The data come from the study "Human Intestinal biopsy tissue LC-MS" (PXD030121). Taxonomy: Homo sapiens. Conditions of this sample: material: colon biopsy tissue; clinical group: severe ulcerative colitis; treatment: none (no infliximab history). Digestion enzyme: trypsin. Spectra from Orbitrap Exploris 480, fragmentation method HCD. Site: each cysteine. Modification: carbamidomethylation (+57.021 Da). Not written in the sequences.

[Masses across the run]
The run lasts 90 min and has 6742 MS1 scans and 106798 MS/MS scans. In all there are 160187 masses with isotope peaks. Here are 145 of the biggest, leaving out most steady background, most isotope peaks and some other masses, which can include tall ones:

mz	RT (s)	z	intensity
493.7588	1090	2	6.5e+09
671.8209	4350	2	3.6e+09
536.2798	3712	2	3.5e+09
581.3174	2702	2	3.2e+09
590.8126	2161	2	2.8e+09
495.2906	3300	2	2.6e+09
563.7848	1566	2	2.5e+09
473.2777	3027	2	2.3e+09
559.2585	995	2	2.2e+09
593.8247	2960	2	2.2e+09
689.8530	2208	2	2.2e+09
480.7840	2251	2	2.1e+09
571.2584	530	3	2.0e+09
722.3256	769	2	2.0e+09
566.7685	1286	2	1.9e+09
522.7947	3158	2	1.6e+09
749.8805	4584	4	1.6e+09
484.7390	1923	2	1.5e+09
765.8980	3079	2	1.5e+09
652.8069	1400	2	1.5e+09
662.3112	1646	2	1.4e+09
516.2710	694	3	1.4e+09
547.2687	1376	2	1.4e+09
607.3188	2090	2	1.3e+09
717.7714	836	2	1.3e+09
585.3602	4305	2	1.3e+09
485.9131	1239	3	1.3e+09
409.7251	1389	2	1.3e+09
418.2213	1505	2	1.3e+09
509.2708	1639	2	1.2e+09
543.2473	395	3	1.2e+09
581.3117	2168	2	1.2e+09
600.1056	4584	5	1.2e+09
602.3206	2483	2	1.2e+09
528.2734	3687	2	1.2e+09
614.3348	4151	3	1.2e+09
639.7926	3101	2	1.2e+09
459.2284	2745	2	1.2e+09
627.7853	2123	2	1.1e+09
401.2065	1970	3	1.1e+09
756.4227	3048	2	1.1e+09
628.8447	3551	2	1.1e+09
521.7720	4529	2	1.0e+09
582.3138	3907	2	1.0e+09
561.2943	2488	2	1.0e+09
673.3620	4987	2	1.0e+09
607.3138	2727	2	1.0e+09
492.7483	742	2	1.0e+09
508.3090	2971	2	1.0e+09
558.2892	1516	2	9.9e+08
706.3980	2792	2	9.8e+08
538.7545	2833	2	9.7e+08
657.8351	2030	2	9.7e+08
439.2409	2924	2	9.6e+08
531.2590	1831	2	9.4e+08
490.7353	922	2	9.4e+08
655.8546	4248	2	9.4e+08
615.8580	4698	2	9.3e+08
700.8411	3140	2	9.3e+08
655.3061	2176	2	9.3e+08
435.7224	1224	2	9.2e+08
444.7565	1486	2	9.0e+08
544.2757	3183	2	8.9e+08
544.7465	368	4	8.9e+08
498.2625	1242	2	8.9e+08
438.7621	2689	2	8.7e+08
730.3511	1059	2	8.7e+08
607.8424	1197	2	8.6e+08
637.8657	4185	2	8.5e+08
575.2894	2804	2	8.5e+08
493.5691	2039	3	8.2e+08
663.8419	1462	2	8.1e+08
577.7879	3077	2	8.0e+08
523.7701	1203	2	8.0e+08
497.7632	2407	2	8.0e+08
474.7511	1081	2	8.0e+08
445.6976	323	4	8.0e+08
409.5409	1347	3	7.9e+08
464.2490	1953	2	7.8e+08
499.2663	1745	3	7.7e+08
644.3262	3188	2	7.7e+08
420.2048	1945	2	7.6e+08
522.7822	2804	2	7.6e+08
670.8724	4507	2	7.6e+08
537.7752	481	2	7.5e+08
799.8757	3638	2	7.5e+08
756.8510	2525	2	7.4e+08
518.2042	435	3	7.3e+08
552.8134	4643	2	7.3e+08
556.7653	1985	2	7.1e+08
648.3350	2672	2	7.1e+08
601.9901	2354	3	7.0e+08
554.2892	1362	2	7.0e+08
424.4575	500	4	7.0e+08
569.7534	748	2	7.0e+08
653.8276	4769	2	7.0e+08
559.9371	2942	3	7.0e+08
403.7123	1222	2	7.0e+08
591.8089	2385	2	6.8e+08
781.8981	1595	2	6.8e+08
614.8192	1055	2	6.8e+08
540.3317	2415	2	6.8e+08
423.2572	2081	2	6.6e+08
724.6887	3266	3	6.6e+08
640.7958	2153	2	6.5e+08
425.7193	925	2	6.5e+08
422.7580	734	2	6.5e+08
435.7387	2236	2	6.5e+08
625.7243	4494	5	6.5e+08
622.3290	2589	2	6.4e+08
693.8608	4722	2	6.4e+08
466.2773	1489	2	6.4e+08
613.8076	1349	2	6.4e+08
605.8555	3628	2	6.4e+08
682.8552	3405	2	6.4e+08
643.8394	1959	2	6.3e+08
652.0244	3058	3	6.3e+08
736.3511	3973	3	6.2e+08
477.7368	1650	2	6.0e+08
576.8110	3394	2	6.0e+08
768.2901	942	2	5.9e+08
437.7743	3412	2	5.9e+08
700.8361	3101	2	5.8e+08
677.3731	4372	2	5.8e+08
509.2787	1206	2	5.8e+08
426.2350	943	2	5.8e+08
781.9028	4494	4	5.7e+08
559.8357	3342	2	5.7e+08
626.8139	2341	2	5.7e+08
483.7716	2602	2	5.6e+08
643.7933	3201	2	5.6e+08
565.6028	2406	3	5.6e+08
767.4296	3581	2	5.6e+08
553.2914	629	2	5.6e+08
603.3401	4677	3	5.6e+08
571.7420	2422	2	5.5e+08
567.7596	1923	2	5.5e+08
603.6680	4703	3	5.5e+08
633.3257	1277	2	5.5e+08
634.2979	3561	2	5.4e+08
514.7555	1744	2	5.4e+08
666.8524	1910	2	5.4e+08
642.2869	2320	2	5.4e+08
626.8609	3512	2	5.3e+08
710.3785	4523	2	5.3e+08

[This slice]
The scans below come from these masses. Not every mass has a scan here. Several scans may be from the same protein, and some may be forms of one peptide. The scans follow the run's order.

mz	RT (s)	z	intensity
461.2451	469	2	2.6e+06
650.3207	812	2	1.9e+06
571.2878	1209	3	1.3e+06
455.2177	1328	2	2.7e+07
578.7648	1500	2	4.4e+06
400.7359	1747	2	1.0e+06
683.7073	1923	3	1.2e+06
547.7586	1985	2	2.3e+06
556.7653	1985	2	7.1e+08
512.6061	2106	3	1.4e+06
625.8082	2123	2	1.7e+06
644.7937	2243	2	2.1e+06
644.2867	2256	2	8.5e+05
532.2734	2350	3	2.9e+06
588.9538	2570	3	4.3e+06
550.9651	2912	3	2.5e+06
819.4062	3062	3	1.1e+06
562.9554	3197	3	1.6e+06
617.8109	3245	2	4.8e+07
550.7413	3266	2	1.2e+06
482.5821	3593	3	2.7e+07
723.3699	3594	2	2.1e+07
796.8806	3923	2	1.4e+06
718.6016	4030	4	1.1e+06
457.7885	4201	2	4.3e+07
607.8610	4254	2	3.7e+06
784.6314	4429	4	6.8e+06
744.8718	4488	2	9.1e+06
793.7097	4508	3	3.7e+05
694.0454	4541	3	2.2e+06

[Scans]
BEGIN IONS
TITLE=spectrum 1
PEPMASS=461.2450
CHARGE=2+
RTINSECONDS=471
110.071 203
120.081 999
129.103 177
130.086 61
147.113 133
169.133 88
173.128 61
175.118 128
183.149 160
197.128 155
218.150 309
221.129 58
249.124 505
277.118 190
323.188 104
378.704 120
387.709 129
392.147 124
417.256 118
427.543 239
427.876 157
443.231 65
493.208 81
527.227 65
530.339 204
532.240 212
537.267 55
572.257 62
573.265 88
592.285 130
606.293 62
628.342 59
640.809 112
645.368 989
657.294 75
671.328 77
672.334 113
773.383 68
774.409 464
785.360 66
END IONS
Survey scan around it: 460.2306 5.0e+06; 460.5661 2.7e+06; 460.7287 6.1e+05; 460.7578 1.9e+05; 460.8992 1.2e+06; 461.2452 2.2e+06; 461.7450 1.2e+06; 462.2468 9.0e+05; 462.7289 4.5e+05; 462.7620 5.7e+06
Candidates:
  FEDLNKR | 99%
Ion assignments: 120.081 = imm. F | 645.368 = y5 | 249.124 = a2 | 774.409 = y6 | 530.339 = y4 | 277.118 = b2 | 387.709 = y6(2+) | 175.118 = y1 | 392.147 = b3 | 378.704 = y6-H2O(2+) | 417.256 = y3 | 323.188 = y5(2+) | 628.342 = y5-NH3

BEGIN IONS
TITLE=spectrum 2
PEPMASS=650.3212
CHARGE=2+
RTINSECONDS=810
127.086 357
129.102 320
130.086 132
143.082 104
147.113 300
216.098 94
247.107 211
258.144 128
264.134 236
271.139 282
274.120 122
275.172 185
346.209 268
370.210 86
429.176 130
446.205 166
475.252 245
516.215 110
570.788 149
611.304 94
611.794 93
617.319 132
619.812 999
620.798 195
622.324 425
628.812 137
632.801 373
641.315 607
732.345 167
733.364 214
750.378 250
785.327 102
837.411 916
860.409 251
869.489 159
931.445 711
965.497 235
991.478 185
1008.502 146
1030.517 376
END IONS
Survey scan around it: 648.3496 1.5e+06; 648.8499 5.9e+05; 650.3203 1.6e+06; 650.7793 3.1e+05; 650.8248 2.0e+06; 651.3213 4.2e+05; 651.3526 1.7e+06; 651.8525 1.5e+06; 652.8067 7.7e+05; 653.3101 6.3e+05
Candidates:
  QYK(+43.01)SQFEAQK | 90%
Ion assignments: 837.411 = y7 | 641.315 = precursor-H2O(2+) | 622.324 = y5 | 129.102 = y1-H2O | 147.113 = y1 | 346.209 = y3 | 750.378 = y6 | 475.252 = y4 | 264.134 = a2 | 275.172 = y2 | 991.478 = y8-NH3 | 446.205 = b3-NH3 | 1008.502 = y8 | 130.086 = y1-NH3 | 258.144 = y2-NH3 | 274.120 = b2-H2O | 216.098 = int(SQ)

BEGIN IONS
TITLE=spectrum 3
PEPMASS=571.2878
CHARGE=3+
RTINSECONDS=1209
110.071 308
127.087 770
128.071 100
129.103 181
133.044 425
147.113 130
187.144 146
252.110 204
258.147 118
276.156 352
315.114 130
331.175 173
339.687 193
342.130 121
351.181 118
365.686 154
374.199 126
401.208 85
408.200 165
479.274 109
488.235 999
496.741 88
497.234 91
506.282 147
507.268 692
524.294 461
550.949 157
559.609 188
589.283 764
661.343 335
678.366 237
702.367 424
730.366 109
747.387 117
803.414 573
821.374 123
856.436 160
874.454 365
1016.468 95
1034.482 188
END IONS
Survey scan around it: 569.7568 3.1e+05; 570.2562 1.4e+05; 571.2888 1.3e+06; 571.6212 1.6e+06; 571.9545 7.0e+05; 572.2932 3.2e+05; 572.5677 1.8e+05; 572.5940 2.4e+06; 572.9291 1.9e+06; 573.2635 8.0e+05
Candidates:
  HNVGVK(+43.01)CATITPDEK | 90%
Ion assignments: 488.235 = y4 | 589.283 = y5 | 507.268 = b5 | 803.414 = y7 | 133.044 = imm. C(cam) | 702.367 = y6 | 874.454 = y8 | 276.156 = y2 | 661.343 = b12(2+) | 110.071 = imm. H | 678.366 = b6 | 252.110 = b2 | 339.687 = b6(2+) | 1034.482 = y9 | 129.103 = y1-H2O | 331.175 = b6-NH3(2+) | 408.200 = b4 | 856.436 = y8-H2O | 147.113 = y1 | 821.374 = b7-NH3 | 342.130 = int(PDE) | 351.181 = b3 | 258.147 = y2-H2O | 479.274 = a5 | 1016.468 = y9-H2O | 497.234 = b9-NH3(2+) | 496.741 = b9-H2O(2+)

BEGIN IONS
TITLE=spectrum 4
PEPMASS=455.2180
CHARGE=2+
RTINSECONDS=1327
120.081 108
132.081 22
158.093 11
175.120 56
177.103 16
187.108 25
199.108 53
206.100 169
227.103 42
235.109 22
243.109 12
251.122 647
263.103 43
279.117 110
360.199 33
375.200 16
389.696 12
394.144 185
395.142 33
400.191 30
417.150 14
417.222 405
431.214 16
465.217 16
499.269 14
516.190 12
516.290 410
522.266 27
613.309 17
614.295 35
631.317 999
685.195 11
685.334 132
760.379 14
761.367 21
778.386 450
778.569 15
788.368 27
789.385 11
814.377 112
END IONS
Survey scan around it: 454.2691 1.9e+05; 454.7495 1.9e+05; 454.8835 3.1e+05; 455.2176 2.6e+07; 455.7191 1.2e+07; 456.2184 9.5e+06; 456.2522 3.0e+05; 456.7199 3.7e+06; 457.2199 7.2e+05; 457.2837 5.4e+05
Candidates:
  MFDVGGQR | 99%
Ion assignments: 631.317 = y6 | 251.122 = a2 | 778.386 = y7 | 516.290 = y5 | 417.222 = y4 | 394.144 = b3 | 279.117 = b2 | 120.081 = imm. F | 175.120 = y1 | 263.103 = int(FD) | 614.295 = y6-NH3 | 360.199 = y3 | 400.191 = y4-NH3 | 235.109 = int(FD-CO) | 761.367 = y7-NH3 | 613.309 = y6-H2O | 760.379 = y7-H2O | 243.109 = int(GGQ) | 389.696 = y7(2+) | 158.093 = y1-NH3

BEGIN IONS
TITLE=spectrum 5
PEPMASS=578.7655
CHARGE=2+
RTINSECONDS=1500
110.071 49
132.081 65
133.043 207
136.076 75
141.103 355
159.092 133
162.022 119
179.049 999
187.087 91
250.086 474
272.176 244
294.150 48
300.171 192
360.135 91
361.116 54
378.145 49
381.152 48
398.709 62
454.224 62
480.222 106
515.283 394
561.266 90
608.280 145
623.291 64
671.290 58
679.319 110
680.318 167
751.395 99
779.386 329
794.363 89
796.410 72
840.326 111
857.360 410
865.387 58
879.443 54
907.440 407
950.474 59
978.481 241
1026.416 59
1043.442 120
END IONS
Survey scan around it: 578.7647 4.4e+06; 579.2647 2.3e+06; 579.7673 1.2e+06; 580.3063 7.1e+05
Candidates:
  LWADHGVQAC | 99%
Ion assignments: 179.049 = y1 | 250.086 = y2 | 857.360 = y8 | 907.440 = b8 | 779.386 = b7 | 272.176 = a2 | 978.481 = b9 | 133.043 = imm. C(cam) | 300.171 = b2 | 680.318 = b6 | 159.092 = imm. W | 1043.442 = y9 | 840.326 = y8-NH3 | 751.395 = a7 | 360.135 = y3-H2O | 623.291 = b5 | 454.224 = b8(2+) | 1026.416 = y9-NH3 | 671.290 = y6 | 361.116 = y3-NH3 | 378.145 = y3 | 110.071 = imm. H | 381.152 = int(ADHG)

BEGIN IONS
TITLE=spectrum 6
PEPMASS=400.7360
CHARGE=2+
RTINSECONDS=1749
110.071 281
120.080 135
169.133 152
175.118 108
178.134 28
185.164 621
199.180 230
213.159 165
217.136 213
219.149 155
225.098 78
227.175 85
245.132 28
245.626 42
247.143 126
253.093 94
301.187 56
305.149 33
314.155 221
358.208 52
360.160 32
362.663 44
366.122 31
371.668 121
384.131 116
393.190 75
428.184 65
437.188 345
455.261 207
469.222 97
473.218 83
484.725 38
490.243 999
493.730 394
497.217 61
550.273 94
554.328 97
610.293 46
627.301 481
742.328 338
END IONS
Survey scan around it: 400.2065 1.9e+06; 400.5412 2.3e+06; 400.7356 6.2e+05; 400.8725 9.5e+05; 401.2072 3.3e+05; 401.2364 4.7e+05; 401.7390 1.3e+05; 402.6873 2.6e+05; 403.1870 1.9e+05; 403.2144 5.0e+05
Candidates:
  FVVPGPGK | 85%
Ion assignments: 455.261 = y5 | 219.149 = a2 | 120.080 = imm. F | 247.143 = b2 | 554.328 = y6 | 301.187 = y3 | 358.208 = y4

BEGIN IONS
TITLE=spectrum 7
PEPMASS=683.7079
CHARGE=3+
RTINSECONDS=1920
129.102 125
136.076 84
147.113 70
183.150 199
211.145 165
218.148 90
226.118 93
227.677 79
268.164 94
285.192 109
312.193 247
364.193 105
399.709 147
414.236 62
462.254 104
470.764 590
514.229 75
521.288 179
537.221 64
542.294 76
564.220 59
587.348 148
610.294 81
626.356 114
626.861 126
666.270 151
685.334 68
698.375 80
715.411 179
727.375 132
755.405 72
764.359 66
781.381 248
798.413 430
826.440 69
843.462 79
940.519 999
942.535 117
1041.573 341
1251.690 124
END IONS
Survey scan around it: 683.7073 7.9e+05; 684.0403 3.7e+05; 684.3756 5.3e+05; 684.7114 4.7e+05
Candidates:
  (+43.01)-LKEQGQAPITPQQGQALAK | 70%
  LK(+43.01)EQGQAPITPQQGQALAK | 20%
Same sequence; the site is what is uncertain.
Ion assignments under the best match: 940.519 = y9 | 470.764 = y9(2+) | 798.413 = b7 | 1041.573 = y10 | 781.381 = b7-NH3 | 312.193 = int(PIT) | 183.150 = int(PI-CO) | 715.411 = y7 | 521.288 = y10(2+) | 211.145 = int(PI) | 587.348 = y6 | 399.709 = b7(2+) | 727.375 = b6 | 626.861 = y12(2+) M+1 | 129.102 = a1 | 626.356 = y12(2+) | 285.192 = b2 | 364.193 = b6(2+) | 462.254 = y9-NH3(2+) | 268.164 = b2-NH3 | 226.118 = int(PQ) | 218.148 = y2 | 610.294 = int(PQQGQA) | 698.375 = y7-NH3 | 843.462 = y8 | 542.294 = b4 | 147.113 = y1 | 826.440 = y8-NH3 | 414.236 = b3

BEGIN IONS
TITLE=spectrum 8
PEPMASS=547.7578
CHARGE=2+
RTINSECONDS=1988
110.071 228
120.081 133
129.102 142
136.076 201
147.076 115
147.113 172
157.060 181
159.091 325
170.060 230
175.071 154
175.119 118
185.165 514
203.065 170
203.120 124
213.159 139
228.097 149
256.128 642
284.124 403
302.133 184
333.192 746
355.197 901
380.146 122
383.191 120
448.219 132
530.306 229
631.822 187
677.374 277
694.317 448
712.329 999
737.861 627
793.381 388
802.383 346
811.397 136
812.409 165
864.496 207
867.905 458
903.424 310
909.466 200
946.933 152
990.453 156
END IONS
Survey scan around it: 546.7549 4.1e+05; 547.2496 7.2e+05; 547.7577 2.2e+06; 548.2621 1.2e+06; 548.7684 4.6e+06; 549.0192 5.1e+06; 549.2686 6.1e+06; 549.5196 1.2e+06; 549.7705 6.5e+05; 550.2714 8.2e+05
Candidates:
  SDVVYT(-18.01)DWK | 70%
Ion assignments: 333.192 = y2 | 694.317 = y5 | 284.124 = b3-H2O | 793.381 = y6 | 159.091 = imm. W | 136.076 = imm. Y | 302.133 = b3 | 147.113 = y1 | 203.065 = b2 | 990.453 = y8-NH3 | 175.071 = a2 | 129.102 = y1-H2O | 448.219 = y3 | 383.191 = b4-H2O

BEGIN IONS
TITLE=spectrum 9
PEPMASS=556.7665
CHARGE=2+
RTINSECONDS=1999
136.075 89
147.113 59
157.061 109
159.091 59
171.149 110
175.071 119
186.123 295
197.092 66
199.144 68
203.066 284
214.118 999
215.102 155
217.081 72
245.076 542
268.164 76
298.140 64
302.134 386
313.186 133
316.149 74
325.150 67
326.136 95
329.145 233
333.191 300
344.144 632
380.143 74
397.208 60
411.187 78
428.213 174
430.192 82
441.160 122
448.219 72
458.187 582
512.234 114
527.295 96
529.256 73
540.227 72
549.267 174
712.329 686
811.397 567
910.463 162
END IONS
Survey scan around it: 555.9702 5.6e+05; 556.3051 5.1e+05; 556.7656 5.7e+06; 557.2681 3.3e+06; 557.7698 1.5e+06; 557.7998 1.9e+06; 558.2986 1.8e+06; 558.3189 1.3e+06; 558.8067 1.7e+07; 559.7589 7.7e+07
Candidates:
  SDVVYTDWK | 99%
Ion assignments: 712.329 = y5 | 811.397 = y6 | 302.134 = b3 | 333.191 = y2 | 203.066 = b2 | 549.267 = y4 | 910.463 = y7 | 175.071 = a2 | 136.075 = imm. Y | 380.143 = int(YTD) | 448.219 = y3 | 159.091 = imm. W | 147.113 = y1

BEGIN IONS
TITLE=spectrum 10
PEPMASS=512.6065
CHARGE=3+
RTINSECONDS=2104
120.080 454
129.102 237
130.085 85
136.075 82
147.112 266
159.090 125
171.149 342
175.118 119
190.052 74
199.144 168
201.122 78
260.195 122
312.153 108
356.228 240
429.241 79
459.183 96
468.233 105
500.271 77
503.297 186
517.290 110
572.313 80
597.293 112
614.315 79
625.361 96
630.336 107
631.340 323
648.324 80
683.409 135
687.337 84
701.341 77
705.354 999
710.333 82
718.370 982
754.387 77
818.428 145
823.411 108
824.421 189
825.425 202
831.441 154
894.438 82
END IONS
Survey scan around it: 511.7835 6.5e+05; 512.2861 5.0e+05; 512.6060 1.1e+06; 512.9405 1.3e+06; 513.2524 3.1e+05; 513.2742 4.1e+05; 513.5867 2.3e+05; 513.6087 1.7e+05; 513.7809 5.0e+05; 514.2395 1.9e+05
Candidates:
  KAGVFSDLSNQELK | 99%
Ion assignments: 705.354 = b7 | 718.370 = y6 | 120.080 = b3-H2O(2+) | 631.340 = y5 | 147.112 = y1 | 356.228 = b4 | 129.102 = y1-H2O | 503.297 = b5 | 818.428 = b8 | 260.195 = y2 | 517.290 = y4 | 459.183 = int(SNQE) | 130.085 = y1-NH3 | 687.337 = b7-H2O | 572.313 = b6-H2O | 614.315 = y5-NH3 | 201.122 = int(LS) | 701.341 = y6-NH3 | 500.271 = y4-NH3

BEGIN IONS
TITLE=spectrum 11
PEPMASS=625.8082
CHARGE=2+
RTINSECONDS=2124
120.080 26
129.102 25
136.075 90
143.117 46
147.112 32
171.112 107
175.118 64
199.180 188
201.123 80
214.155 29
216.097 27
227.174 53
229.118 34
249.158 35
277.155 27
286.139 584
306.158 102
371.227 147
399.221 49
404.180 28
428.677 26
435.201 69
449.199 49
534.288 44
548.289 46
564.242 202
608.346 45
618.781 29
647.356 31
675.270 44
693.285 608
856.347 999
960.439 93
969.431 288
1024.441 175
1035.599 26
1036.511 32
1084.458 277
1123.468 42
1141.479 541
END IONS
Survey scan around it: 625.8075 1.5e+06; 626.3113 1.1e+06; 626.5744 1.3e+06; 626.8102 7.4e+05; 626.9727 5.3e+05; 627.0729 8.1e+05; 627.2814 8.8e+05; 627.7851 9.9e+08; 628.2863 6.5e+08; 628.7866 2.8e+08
Candidates:
  LIDDM(+15.99)VAQAMK | 90%
Ion assignments: 199.180 = a2 | 1024.441 = y9 | 960.439 = y9-CH4SO | 227.174 = b2 | 548.289 = y5 | 147.112 = y1 | 647.356 = y6 | 129.102 = y1-H2O

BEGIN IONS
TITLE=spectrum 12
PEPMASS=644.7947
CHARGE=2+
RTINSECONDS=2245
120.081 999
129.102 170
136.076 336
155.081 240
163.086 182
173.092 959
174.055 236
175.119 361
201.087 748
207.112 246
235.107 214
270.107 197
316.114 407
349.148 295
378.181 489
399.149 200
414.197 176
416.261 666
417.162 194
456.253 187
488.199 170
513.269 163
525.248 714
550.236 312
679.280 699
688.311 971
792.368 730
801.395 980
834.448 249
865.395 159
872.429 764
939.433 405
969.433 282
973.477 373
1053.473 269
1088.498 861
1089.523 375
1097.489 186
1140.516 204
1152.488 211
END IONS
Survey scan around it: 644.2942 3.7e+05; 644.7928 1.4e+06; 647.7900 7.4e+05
Candidates:
  FSNFLECSQR selected as M+1 | 99%
Ion assignments: 120.081 = imm. F | 792.368 = y6 | 679.280 = y5 | 939.433 = y7 | 175.119 = y1 | 550.236 = y4 | 349.148 = b3 | 1053.473 = y8 | 207.112 = a2 | 235.107 = b2 | 1140.516 = y9

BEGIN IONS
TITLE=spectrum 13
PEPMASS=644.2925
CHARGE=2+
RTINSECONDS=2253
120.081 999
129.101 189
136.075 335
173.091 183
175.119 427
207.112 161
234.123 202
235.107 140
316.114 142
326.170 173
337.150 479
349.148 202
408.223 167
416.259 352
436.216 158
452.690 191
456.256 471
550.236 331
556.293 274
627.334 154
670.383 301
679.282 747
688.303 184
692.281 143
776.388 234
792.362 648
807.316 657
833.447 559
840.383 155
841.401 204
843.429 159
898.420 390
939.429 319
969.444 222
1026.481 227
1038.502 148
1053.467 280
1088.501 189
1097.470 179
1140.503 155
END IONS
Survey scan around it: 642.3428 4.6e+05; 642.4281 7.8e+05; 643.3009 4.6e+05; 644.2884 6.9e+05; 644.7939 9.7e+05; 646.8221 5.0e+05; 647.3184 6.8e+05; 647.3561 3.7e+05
Candidates:
  FSNFLECSQR | 99%
Ion assignments: 120.081 = imm. F | 679.282 = y5 | 792.362 = y6 | 175.119 = y1 | 550.236 = y4 | 939.429 = y7 | 1053.467 = y8 | 349.148 = b3 | 207.112 = a2 | 1140.503 = y9 | 235.107 = b2

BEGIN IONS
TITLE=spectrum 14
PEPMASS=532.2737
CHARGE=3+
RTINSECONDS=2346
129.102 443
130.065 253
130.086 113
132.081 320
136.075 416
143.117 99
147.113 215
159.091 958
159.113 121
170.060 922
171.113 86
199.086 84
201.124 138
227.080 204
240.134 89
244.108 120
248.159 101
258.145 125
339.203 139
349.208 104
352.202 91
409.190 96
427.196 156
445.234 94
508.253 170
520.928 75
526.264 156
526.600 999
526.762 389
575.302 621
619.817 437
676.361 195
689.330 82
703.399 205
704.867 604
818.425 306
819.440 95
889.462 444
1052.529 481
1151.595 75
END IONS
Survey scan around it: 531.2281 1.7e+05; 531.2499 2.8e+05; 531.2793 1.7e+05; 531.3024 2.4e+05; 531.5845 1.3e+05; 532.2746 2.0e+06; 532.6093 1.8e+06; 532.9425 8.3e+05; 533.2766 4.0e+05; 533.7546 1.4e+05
Candidates:
  WGLSVYADKPETTK | 99%
Ion assignments: 526.600 = precursor-NH3(3+) | 159.091 = imm. W | 575.302 = y5 | 704.867 = y13(2+) | 1052.529 = y9 | 889.462 = y8 | 129.102 = y1-H2O | 619.817 = y11(2+) | 136.075 = imm. Y | 526.762 = y9(2+) | 818.425 = y7 | 147.113 = y1 | 703.399 = y6 | 676.361 = y12(2+) | 201.124 = int(LS) | 258.145 = int(GLS) | 244.108 = b2 | 130.086 = y1-NH3 | 349.208 = y3 | 248.159 = y2 | 143.117 = int(GL-CO) | 445.234 = y8(2+) | 352.202 = y6(2+) | 240.134 = int(GLS-H2O) | 171.113 = int(GL) | 1151.595 = y10

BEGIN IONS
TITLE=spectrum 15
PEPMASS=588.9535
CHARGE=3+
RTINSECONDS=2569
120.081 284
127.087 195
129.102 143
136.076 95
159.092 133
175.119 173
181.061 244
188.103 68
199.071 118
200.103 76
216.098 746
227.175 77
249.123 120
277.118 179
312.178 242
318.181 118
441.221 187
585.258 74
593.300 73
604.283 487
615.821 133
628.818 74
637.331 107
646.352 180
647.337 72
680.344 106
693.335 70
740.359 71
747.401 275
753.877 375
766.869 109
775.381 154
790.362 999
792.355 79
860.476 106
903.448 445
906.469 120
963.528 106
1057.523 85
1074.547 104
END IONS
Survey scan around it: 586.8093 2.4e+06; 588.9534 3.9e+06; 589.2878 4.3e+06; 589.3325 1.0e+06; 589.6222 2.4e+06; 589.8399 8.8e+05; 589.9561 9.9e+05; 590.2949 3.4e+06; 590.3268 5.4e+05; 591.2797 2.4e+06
Candidates:
  SQFEAQK(+43.01)IWYEHR | 85%
Ion assignments: 790.362 = y5 | 216.098 = b2 | 604.283 = y4 | 903.448 = y6 | 120.081 = imm. F | 312.178 = y2 | 441.221 = y3 | 277.118 = int(FE) | 175.119 = y1 | 775.381 = y11(2+) | 159.092 = imm. W | 249.123 = int(FE-CO) | 199.071 = b2-NH3 | 766.869 = y11-NH3(2+) | 637.331 = y9(2+) | 1074.547 = y7 | 136.076 = imm. Y | 1057.523 = y7-NH3 | 200.103 = int(AQ) | 628.818 = y9-NH3(2+) | 693.335 = y10-NH3(2+) | 188.103 = a2

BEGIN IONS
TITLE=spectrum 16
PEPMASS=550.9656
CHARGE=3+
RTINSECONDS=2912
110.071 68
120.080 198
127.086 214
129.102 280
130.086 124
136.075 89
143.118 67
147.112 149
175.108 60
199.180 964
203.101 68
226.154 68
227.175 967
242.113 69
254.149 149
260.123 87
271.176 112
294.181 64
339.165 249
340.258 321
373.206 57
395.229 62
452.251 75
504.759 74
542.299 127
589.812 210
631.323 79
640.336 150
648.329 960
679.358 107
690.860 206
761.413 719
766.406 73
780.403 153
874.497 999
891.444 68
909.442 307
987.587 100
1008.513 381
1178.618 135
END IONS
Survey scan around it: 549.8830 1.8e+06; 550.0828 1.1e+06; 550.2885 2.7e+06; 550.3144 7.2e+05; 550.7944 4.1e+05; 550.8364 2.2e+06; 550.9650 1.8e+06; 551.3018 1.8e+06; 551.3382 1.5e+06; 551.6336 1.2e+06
Candidates:
  VK(+43.01)TTGIVETHFTFK | 90%
Ion assignments: 1008.513 = y8 | 909.442 = y7 | 129.102 = y1-H2O | 127.086 = b2-H2O(2+) | 589.812 = y10(2+) | 690.860 = y12(2+) | 120.080 = imm. F | 780.403 = y6 | 640.336 = y11(2+) | 147.112 = y1 | 254.149 = b2-NH3 | 1178.618 = y10 | 542.299 = y4 | 130.086 = y1-NH3 | 271.176 = b2 | 679.358 = y5 | 260.123 = int(TTG) | 504.759 = y8(2+) | 242.113 = int(TTG-H2O) | 110.071 = imm. H | 294.181 = y2 | 395.229 = y3 | 373.206 = int(TTGI)

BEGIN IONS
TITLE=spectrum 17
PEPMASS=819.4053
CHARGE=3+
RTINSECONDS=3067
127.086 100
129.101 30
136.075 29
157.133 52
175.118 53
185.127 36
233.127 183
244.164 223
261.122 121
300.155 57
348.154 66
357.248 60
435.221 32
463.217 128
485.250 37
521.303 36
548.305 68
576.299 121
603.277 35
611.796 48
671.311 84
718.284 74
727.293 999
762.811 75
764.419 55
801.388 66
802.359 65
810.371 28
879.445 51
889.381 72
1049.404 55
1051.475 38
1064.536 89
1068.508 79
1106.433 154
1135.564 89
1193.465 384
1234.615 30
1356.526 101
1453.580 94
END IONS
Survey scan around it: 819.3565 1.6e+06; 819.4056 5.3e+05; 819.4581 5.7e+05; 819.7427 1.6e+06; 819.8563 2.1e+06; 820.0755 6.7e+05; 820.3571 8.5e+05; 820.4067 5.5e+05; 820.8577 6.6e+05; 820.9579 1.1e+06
Candidates:
  TENNDHINLK(+43.01)VAGQDGSVVQFK | 35%
Ion assignments: 1135.564 = y11 | 1064.536 = y10 | 764.419 = y7 | 879.445 = y8 | 611.796 = b10(2+) | 1051.475 = b9 | 521.303 = y4 | 603.277 = b10-NH3(2+) | 1234.615 = y12 | 129.101 = y1-H2O

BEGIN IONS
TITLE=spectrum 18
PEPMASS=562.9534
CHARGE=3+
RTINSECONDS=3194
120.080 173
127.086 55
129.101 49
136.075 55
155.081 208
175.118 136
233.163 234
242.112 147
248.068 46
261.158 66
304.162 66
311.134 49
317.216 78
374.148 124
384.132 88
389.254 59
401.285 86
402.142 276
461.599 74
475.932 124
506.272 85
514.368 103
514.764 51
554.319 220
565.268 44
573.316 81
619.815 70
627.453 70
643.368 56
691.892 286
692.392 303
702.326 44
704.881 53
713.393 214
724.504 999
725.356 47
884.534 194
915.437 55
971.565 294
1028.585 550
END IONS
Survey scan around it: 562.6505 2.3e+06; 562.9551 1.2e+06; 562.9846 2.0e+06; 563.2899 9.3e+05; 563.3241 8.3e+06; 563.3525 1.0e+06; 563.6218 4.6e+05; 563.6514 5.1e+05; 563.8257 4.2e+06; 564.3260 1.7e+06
Candidates:
  SSSGLQVLNVHFGGER | 90%
Ion assignments: 120.080 = imm. F | 175.118 = y1 | 619.815 = y11-NH3(2+) | 304.162 = y2 | 915.437 = y8 | 514.764 = y9(2+) | 565.268 = y5 | 702.326 = y6

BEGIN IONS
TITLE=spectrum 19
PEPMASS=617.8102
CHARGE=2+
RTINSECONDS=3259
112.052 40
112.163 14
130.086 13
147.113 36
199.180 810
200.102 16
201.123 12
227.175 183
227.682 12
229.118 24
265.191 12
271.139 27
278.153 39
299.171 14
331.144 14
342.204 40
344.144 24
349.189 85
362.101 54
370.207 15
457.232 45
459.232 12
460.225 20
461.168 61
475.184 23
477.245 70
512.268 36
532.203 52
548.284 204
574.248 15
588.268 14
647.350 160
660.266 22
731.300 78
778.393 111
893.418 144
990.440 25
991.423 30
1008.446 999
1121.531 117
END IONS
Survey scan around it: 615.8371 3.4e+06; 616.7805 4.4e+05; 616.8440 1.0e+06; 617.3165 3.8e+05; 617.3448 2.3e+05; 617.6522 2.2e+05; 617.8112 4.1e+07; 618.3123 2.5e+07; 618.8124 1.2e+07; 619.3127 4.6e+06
Compared with scan 11, this peptide measures about 16.00 Da lighter. Shared peaks include that scan's b2, y1, y5 and y6. Shifted by that mass: scan 11's y9 to 1008.446.
Candidates:
  LIDDMVAQAMK | 99%
Ion assignments: 1008.446 = y9 | 199.180 = a2 | 548.284 = y5 | 227.175 = b2 | 647.350 = y6 | 893.418 = y8 | 1121.531 = y10 | 778.393 = y7 | 349.189 = y3 | 477.245 = y4 | 461.168 = int(DDMV) | 362.101 = int(DDM) | 457.232 = b4 | 342.204 = b3 | 278.153 = y2 | 147.113 = y1 | 991.423 = y9-NH3 | 271.139 = int(AQA) | 990.440 = y9-H2O | 229.118 = int(ID) | 344.144 = int(IDD) | 475.184 = int(IDDM) | 460.225 = y4-NH3 | 200.102 = int(AQ) | 370.207 = int(VAQA) | 299.171 = int(VAQ) | 331.144 = int(QAM) | 588.268 = b5 | 130.086 = y1-NH3 | 201.123 = int(ID-CO)

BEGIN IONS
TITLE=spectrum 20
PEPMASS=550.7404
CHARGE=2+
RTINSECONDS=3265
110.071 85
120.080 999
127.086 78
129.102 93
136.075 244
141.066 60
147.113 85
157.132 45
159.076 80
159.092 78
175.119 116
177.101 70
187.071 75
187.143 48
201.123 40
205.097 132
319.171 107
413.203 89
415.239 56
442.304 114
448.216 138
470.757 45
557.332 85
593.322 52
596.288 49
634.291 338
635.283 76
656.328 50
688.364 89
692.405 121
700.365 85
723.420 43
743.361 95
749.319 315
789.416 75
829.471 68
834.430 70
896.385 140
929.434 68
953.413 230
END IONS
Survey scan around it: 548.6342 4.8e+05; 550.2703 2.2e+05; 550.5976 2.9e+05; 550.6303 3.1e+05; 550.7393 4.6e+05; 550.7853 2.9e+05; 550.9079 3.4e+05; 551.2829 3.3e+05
Candidates:
  FGFDWESGR | 99%
Ion assignments: 120.080 = imm. F | 634.291 = y5 | 749.319 = y6 | 953.413 = y8 | 896.385 = y7 | 448.216 = y4 | 205.097 = b2 | 175.119 = y1 | 319.171 = y3 | 159.092 = imm. W | 177.101 = a2

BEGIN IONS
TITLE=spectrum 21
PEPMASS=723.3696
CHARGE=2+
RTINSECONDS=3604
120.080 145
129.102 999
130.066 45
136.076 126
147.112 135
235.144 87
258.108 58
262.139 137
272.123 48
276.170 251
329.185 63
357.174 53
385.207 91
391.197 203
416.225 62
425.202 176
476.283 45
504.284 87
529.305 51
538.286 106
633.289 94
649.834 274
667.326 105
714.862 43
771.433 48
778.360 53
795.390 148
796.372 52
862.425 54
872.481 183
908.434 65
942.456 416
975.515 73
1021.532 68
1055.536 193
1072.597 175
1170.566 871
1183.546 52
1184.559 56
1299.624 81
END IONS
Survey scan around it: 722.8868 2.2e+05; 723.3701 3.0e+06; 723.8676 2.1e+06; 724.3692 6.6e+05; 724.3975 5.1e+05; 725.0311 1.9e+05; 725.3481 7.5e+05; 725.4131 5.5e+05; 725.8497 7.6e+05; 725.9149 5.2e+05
Candidates:
  FKDIFQEIYDK | 99%
Ion assignments: 129.102 = y1-H2O | 1170.566 = y9 | 942.456 = y7 | 649.834 = y10(2+) | 276.170 = b2 | 391.197 = b3 | 1055.536 = y8 | 425.202 = y3 | 795.390 = y6 | 120.080 = imm. F | 262.139 = y2 | 147.112 = y1 | 136.076 = imm. Y | 538.286 = y4 | 667.326 = y5 | 504.284 = b4 | 1299.624 = b10 | 1021.532 = b8 | 258.108 = int(QE) | 778.360 = y6-NH3 | 476.283 = a4

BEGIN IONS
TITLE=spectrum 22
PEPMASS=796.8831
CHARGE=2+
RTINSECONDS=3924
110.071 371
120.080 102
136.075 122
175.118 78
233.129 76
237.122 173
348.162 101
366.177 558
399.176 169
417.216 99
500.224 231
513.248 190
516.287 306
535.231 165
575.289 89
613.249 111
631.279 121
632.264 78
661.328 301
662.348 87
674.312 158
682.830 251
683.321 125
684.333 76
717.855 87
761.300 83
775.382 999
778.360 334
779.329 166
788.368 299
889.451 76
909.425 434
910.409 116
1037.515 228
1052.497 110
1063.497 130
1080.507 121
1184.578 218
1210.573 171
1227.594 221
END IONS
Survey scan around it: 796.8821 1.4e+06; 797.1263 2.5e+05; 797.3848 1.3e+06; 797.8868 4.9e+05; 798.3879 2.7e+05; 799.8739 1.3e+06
Relative to scan 4, this peptide measures about 683.33 Da heavier. The peaks in common include that scan's y1, y4 and y5.
Candidates:
  DLHFK(+43.01)MFDVGGQR | 90%
Ion assignments: 366.177 = b3 | 909.425 = y8 | 110.071 = imm. H | 516.287 = y5 | 788.368 = precursor-NH3(2+) | 682.830 = y11(2+) | 1227.594 = y10 | 513.248 = b4 | 1210.573 = y10-NH3 | 674.312 = y11-NH3(2+) | 1063.497 = y9-NH3 | 1080.507 = y9 | 120.080 = imm. F | 348.162 = b3-H2O | 417.216 = y4 | 175.118 = y1 | 684.333 = b5

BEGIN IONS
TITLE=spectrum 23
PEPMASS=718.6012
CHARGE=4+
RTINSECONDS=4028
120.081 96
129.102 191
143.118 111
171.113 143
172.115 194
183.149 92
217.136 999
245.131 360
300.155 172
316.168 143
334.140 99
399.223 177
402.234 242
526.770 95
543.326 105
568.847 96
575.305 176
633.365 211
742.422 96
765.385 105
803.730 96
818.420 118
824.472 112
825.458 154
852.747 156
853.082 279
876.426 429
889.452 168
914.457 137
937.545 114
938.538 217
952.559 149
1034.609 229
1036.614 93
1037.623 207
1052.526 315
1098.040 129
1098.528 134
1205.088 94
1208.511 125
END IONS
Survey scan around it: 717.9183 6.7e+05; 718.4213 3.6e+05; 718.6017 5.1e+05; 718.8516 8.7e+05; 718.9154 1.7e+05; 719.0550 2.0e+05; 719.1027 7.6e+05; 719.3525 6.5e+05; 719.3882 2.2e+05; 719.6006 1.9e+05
Relative to scan 14, this peptide measures about 1276.58 Da heavier. Shared peaks include scan 14's y5, y7, y8, y9 and y9(2+).
Candidates:
  MLAFDVNDEKNWGLSVYADKPETTK | 90%
Ion assignments: 217.136 = a2 | 876.426 = y23(3+) | 245.131 = b2 | 1052.526 = y9 | 853.082 = y22(3+) M+1 | 129.102 = y1-H2O | 575.305 = y5 | 889.452 = y8 | 852.747 = y22(3+) | 316.168 = b3 | 171.113 = int(GL) | 1098.040 = y19(2+) | 818.420 = y7 | 143.118 = int(GL-CO) | 765.385 = y20(3+) | 334.140 = int(AFD) | 803.730 = y21(3+) | 120.081 = imm. F | 526.770 = y9(2+) | 1205.088 = y21(2+)

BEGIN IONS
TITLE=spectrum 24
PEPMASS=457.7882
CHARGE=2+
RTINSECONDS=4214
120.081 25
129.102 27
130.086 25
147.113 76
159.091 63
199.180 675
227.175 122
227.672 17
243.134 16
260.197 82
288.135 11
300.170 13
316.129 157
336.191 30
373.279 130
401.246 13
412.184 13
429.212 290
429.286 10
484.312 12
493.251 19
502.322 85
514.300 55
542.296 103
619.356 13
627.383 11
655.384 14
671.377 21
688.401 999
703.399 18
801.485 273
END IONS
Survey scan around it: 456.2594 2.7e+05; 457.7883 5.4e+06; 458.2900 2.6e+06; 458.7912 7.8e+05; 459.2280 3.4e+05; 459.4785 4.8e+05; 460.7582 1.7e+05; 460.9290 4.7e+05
Candidates:
  IIWELIK | 99%
Ion assignments: 688.401 = y5 | 199.180 = a2 | 429.212 = int(IWE) | 801.485 = y6 | 316.129 = int(WE) | 373.279 = y3 | 227.175 = b2 | 542.296 = b4 | 502.322 = y4 | 260.197 = y2 | 147.113 = y1 | 159.091 = imm. W | 514.300 = a4 | 336.191 = y5-NH3(2+) | 129.102 = y1-H2O | 130.086 = y1-NH3 | 671.377 = y5-NH3 | 243.134 = int(EL) | 655.384 = b5 | 300.170 = int(IW) | 401.246 = y6(2+) | 484.312 = y4-H2O | 288.135 = int(WE-CO) | 627.383 = a5

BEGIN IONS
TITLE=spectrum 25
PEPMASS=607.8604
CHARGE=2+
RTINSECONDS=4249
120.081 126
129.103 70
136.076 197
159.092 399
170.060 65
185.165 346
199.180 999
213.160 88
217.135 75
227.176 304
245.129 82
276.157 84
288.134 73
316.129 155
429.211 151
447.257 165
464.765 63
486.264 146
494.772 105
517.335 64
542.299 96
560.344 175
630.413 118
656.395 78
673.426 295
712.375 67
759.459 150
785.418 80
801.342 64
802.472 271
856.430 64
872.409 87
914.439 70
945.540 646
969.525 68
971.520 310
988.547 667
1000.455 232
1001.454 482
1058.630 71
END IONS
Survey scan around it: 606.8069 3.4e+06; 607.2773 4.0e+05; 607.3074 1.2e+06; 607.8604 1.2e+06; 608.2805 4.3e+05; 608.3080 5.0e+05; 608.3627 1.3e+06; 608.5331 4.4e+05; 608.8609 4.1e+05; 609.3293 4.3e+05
Against scan 24, this peptide measures about 300.14 Da heavier. Shared peaks include that scan's b2 and b4. Shifted by that mass: scan 24's y1 to 447.257 (y3 here), y2 to 560.344 (y4 here), y3 to 673.426 (y5 here), y4 to 802.472 (y6 here), y5 to 988.547 (y7 here).
Candidates:
  IIWELIK(+43.01)EK | 90%
Ion assignments: 199.180 = a2 | 988.547 = y7 | 159.092 = imm. W | 971.520 = y7-NH3 | 227.176 = b2 | 673.426 = y5 | 802.472 = y6 | 560.344 = y4 | 447.257 = y3 | 316.129 = int(WE) | 429.211 = int(IWE) | 486.264 = y7-NH3(2+) | 494.772 = y7(2+) | 542.299 = b4 | 276.157 = y2 | 656.395 = y5-NH3 | 288.134 = int(WE-CO) | 129.103 = y1-H2O

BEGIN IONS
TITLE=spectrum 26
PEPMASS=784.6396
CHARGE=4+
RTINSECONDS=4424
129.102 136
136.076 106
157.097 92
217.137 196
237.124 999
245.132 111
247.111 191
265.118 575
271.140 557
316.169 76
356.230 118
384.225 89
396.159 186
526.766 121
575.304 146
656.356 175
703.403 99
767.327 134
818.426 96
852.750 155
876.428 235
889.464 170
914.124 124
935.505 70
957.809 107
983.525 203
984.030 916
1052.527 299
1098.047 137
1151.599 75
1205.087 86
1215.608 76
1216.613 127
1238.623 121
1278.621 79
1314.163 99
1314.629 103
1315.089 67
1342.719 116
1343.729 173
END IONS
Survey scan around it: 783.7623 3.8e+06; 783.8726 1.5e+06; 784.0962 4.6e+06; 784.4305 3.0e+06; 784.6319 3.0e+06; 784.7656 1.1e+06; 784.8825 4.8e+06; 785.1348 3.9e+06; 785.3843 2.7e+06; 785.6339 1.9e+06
Relative to scan 23, this peptide measures about 264.15 Da heavier. Shared peaks include scan 23's y7, y8, y9, y9(2+), y19(2+), y21(2+), y22(3+) and y23(3+).
Candidates:
  TYMLAFDVNDEKNWGLSVYADKPETTK | 90%
Ion assignments: 237.124 = a2 | 265.118 = b2 | 1052.527 = y9 | 876.428 = y23(3+) | 217.137 = int(ML-CO) | 247.111 = b2-H2O | 396.159 = b3 | 889.464 = y8 | 852.750 = y22(3+) | 575.304 = y5 | 1098.047 = y19(2+) | 129.102 = y1-H2O | 914.124 = y24(3+) | 1238.623 = y11 | 526.766 = y9(2+) | 245.132 = int(ML) | 957.809 = y25(3+) | 136.076 = imm. Y | 703.403 = y6 | 818.426 = y7 | 1205.087 = y21(2+) | 1278.621 = y22(2+) | 316.169 = int(MLA) | 1151.599 = y10

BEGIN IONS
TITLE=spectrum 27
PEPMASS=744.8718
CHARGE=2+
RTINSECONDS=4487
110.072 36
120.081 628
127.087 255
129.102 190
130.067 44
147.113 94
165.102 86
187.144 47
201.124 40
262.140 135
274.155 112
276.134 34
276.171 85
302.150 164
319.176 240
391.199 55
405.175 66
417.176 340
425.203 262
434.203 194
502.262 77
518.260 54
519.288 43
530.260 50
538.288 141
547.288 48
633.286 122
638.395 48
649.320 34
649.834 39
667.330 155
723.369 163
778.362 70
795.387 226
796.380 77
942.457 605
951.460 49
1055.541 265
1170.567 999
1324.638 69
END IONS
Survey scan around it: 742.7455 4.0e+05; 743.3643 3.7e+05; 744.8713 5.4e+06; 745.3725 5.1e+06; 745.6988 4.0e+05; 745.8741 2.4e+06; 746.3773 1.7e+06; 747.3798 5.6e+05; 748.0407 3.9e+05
Compared with scan 21, this peptide measures about 43.00 Da heavier. Shared peaks include scan 21's y2, y3, y4, y5, y6, y7, y8 and y9. Shifted by that mass: scan 21's b2 to 319.176, b3 to 434.203, b4 to 547.288.
Candidates:
  FK(+43.01)DIFQEIYDK | 80%
  (+43.01)-FKDIFQEIYDK | 5%
Same sequence; the site is what is uncertain.
Ion assignments under the best match: 1170.567 = y9 | 120.081 = imm. F | 942.457 = y7 | 417.176 = b3-NH3 | 1055.541 = y8 | 425.203 = y3 | 319.176 = b2 | 795.387 = y6 | 434.203 = b3 | 129.102 = y1-H2O | 302.150 = b2-NH3 | 667.330 = y5 | 538.288 = y4 | 262.140 = y2 | 147.113 = y1 | 778.362 = y6-NH3 | 405.175 = int(FQE) | 518.260 = int(IFQE) | 530.260 = b4-NH3 | 951.460 = b7 | 547.288 = b4 | 649.320 = y5-H2O | 276.134 = int(FQ)

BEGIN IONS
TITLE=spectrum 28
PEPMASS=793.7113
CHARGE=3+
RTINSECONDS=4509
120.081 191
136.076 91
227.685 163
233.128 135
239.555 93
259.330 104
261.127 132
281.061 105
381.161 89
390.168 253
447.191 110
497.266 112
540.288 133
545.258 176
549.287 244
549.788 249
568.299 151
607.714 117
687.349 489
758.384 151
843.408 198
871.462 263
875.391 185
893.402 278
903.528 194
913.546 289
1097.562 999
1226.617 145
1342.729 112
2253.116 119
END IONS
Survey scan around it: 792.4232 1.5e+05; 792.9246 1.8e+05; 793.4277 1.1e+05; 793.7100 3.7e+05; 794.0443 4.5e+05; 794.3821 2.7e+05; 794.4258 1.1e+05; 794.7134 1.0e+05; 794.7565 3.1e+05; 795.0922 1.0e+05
Candidates:
  QESTVSFNPYEPELAPWAADK | 90%
Ion assignments: 1097.562 = y10 | 687.349 = y6 | 893.402 = b8 | 871.462 = y8 | 390.168 = int(PYE) | 549.788 = y10(2+) M+1 | 549.287 = y10(2+) | 120.081 = imm. F | 875.391 = b8-H2O | 545.258 = b5 | 758.384 = y7 | 1226.617 = y11 | 540.288 = y10-H2O(2+) | 136.076 = imm. Y

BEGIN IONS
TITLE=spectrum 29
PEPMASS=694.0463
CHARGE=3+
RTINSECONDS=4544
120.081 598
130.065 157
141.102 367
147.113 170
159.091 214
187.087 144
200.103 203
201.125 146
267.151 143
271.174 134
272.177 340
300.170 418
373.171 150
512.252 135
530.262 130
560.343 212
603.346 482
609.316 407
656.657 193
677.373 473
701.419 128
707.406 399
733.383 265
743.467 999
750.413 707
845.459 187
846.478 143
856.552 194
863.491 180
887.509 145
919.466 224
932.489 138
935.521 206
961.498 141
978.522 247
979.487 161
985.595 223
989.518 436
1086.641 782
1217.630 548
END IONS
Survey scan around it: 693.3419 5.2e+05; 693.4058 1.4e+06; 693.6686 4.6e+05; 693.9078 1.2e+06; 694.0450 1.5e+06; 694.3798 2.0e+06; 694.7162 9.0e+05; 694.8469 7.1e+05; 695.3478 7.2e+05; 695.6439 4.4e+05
Candidates:
  AGAVGAHLPASGLDIFGDLK(+43.01)K | 90%
Ion assignments: 750.413 = y6 | 120.081 = imm. F | 1217.630 = b14 | 603.346 = y5 | 677.373 = b8 | 989.518 = b12 | 609.316 = b14(2+) | 733.383 = y6-NH3 | 978.522 = y8 | 200.103 = b3 | 845.459 = b10 | 863.491 = y7 | 147.113 = y1 | 373.171 = int(SGLD) | 846.478 = y7-NH3 | 961.498 = y8-NH3 | 932.489 = b11

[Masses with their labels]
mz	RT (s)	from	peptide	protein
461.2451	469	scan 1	FEDLNKR	GNAI2 (or a close relative)
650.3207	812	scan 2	QYK(+43.01)SQFEAQK	IDH1
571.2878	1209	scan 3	HNVGVK(+43.01)CATITPDEK	IDH1
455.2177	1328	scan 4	MFDVGGQR	GNAI2 (or a close relative)
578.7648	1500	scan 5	LWADHGVQAC	GNAI2
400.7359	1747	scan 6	FVVPGPGK	IDH1
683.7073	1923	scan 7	(+43.01)-LKEQGQAPITPQQGQALAK (site uncertain)	RHOG
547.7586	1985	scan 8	SDVVYT(-18.01)DWK (uncertain)	ORM1, if the peptide is right
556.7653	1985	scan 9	SDVVYTDWK	ORM1
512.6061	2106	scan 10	KAGVFSDLSNQELK	AOC1
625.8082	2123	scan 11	LIDDM(+15.99)VAQAMK	IDH1
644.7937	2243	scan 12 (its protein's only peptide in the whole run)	FSNFLECSQR selected as M+1	GPR183 (rests on one peptide)
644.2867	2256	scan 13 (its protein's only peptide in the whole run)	FSNFLECSQR	GPR183 (rests on one peptide)
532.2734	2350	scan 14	WGLSVYADKPETTK	ORM1
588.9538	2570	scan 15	SQFEAQK(+43.01)IWYEHR	IDH1
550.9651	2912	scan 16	VK(+43.01)TTGIVETHFTFK	GNAI2 (or a close relative)
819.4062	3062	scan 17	TENNDHINLK(+43.01)VAGQDGSVVQFK (only a guess)	SUMO2, if the peptide is right
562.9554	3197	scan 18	SSSGLQVLNVHFGGER	AOC1
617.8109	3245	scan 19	LIDDMVAQAMK	IDH1
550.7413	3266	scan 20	FGFDWESGR	USP24
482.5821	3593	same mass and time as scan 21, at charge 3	FKDIFQEIYDK	IDH1
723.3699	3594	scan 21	FKDIFQEIYDK	IDH1
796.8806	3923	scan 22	DLHFK(+43.01)MFDVGGQR	GNAI2 (or a close relative)
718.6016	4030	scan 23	MLAFDVNDEKNWGLSVYADKPETTK	ORM1
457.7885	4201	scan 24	IIWELIK	IDH1
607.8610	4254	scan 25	IIWELIK(+43.01)EK	IDH1
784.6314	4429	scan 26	TYMLAFDVNDEKNWGLSVYADKPETTK	ORM1
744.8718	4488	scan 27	FK(+43.01)DIFQEIYDK (site uncertain)	IDH1
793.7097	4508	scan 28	QESTVSFNPYEPELAPWAADK	SYK
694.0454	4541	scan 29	AGAVGAHLPASGLDIFGDLK(+43.01)K	SEC11C

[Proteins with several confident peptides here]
- Scans 1, 4, 5, 16 and 22: 5 peptides of Guanine nucleotide-binding protein G(i) subunit alpha-2 (GNAI2, P04899). These scans cover residues 131-140, 180-206 and 308-314 of its 355 residues. 4 of the peptides could also come from a close relative.
- Scans 2, 3, 6, 11, 15, 19, 21, 24, 25 and 27: 8 peptides of Isocitrate dehydrogenase [NADP] cytoplasmic (IDH1, O75874). These scans cover residues 21-29, 67-81, 144-151 and 223-260 of its 414 residues.
- Scans 9, 14, 23 and 26: 4 peptides of Alpha-1-acid glycoprotein 1 (ORM1, P02763). These scans cover residues 127-153 and 171-179 of its 201 residues. Scan 8 may belong here too.
- Scans 10 and 18: 2 peptides of Diamine oxidase [copper-containing] (AOC1, P19801). These scans cover residues 29-42 and 330-345 of its 751 residues.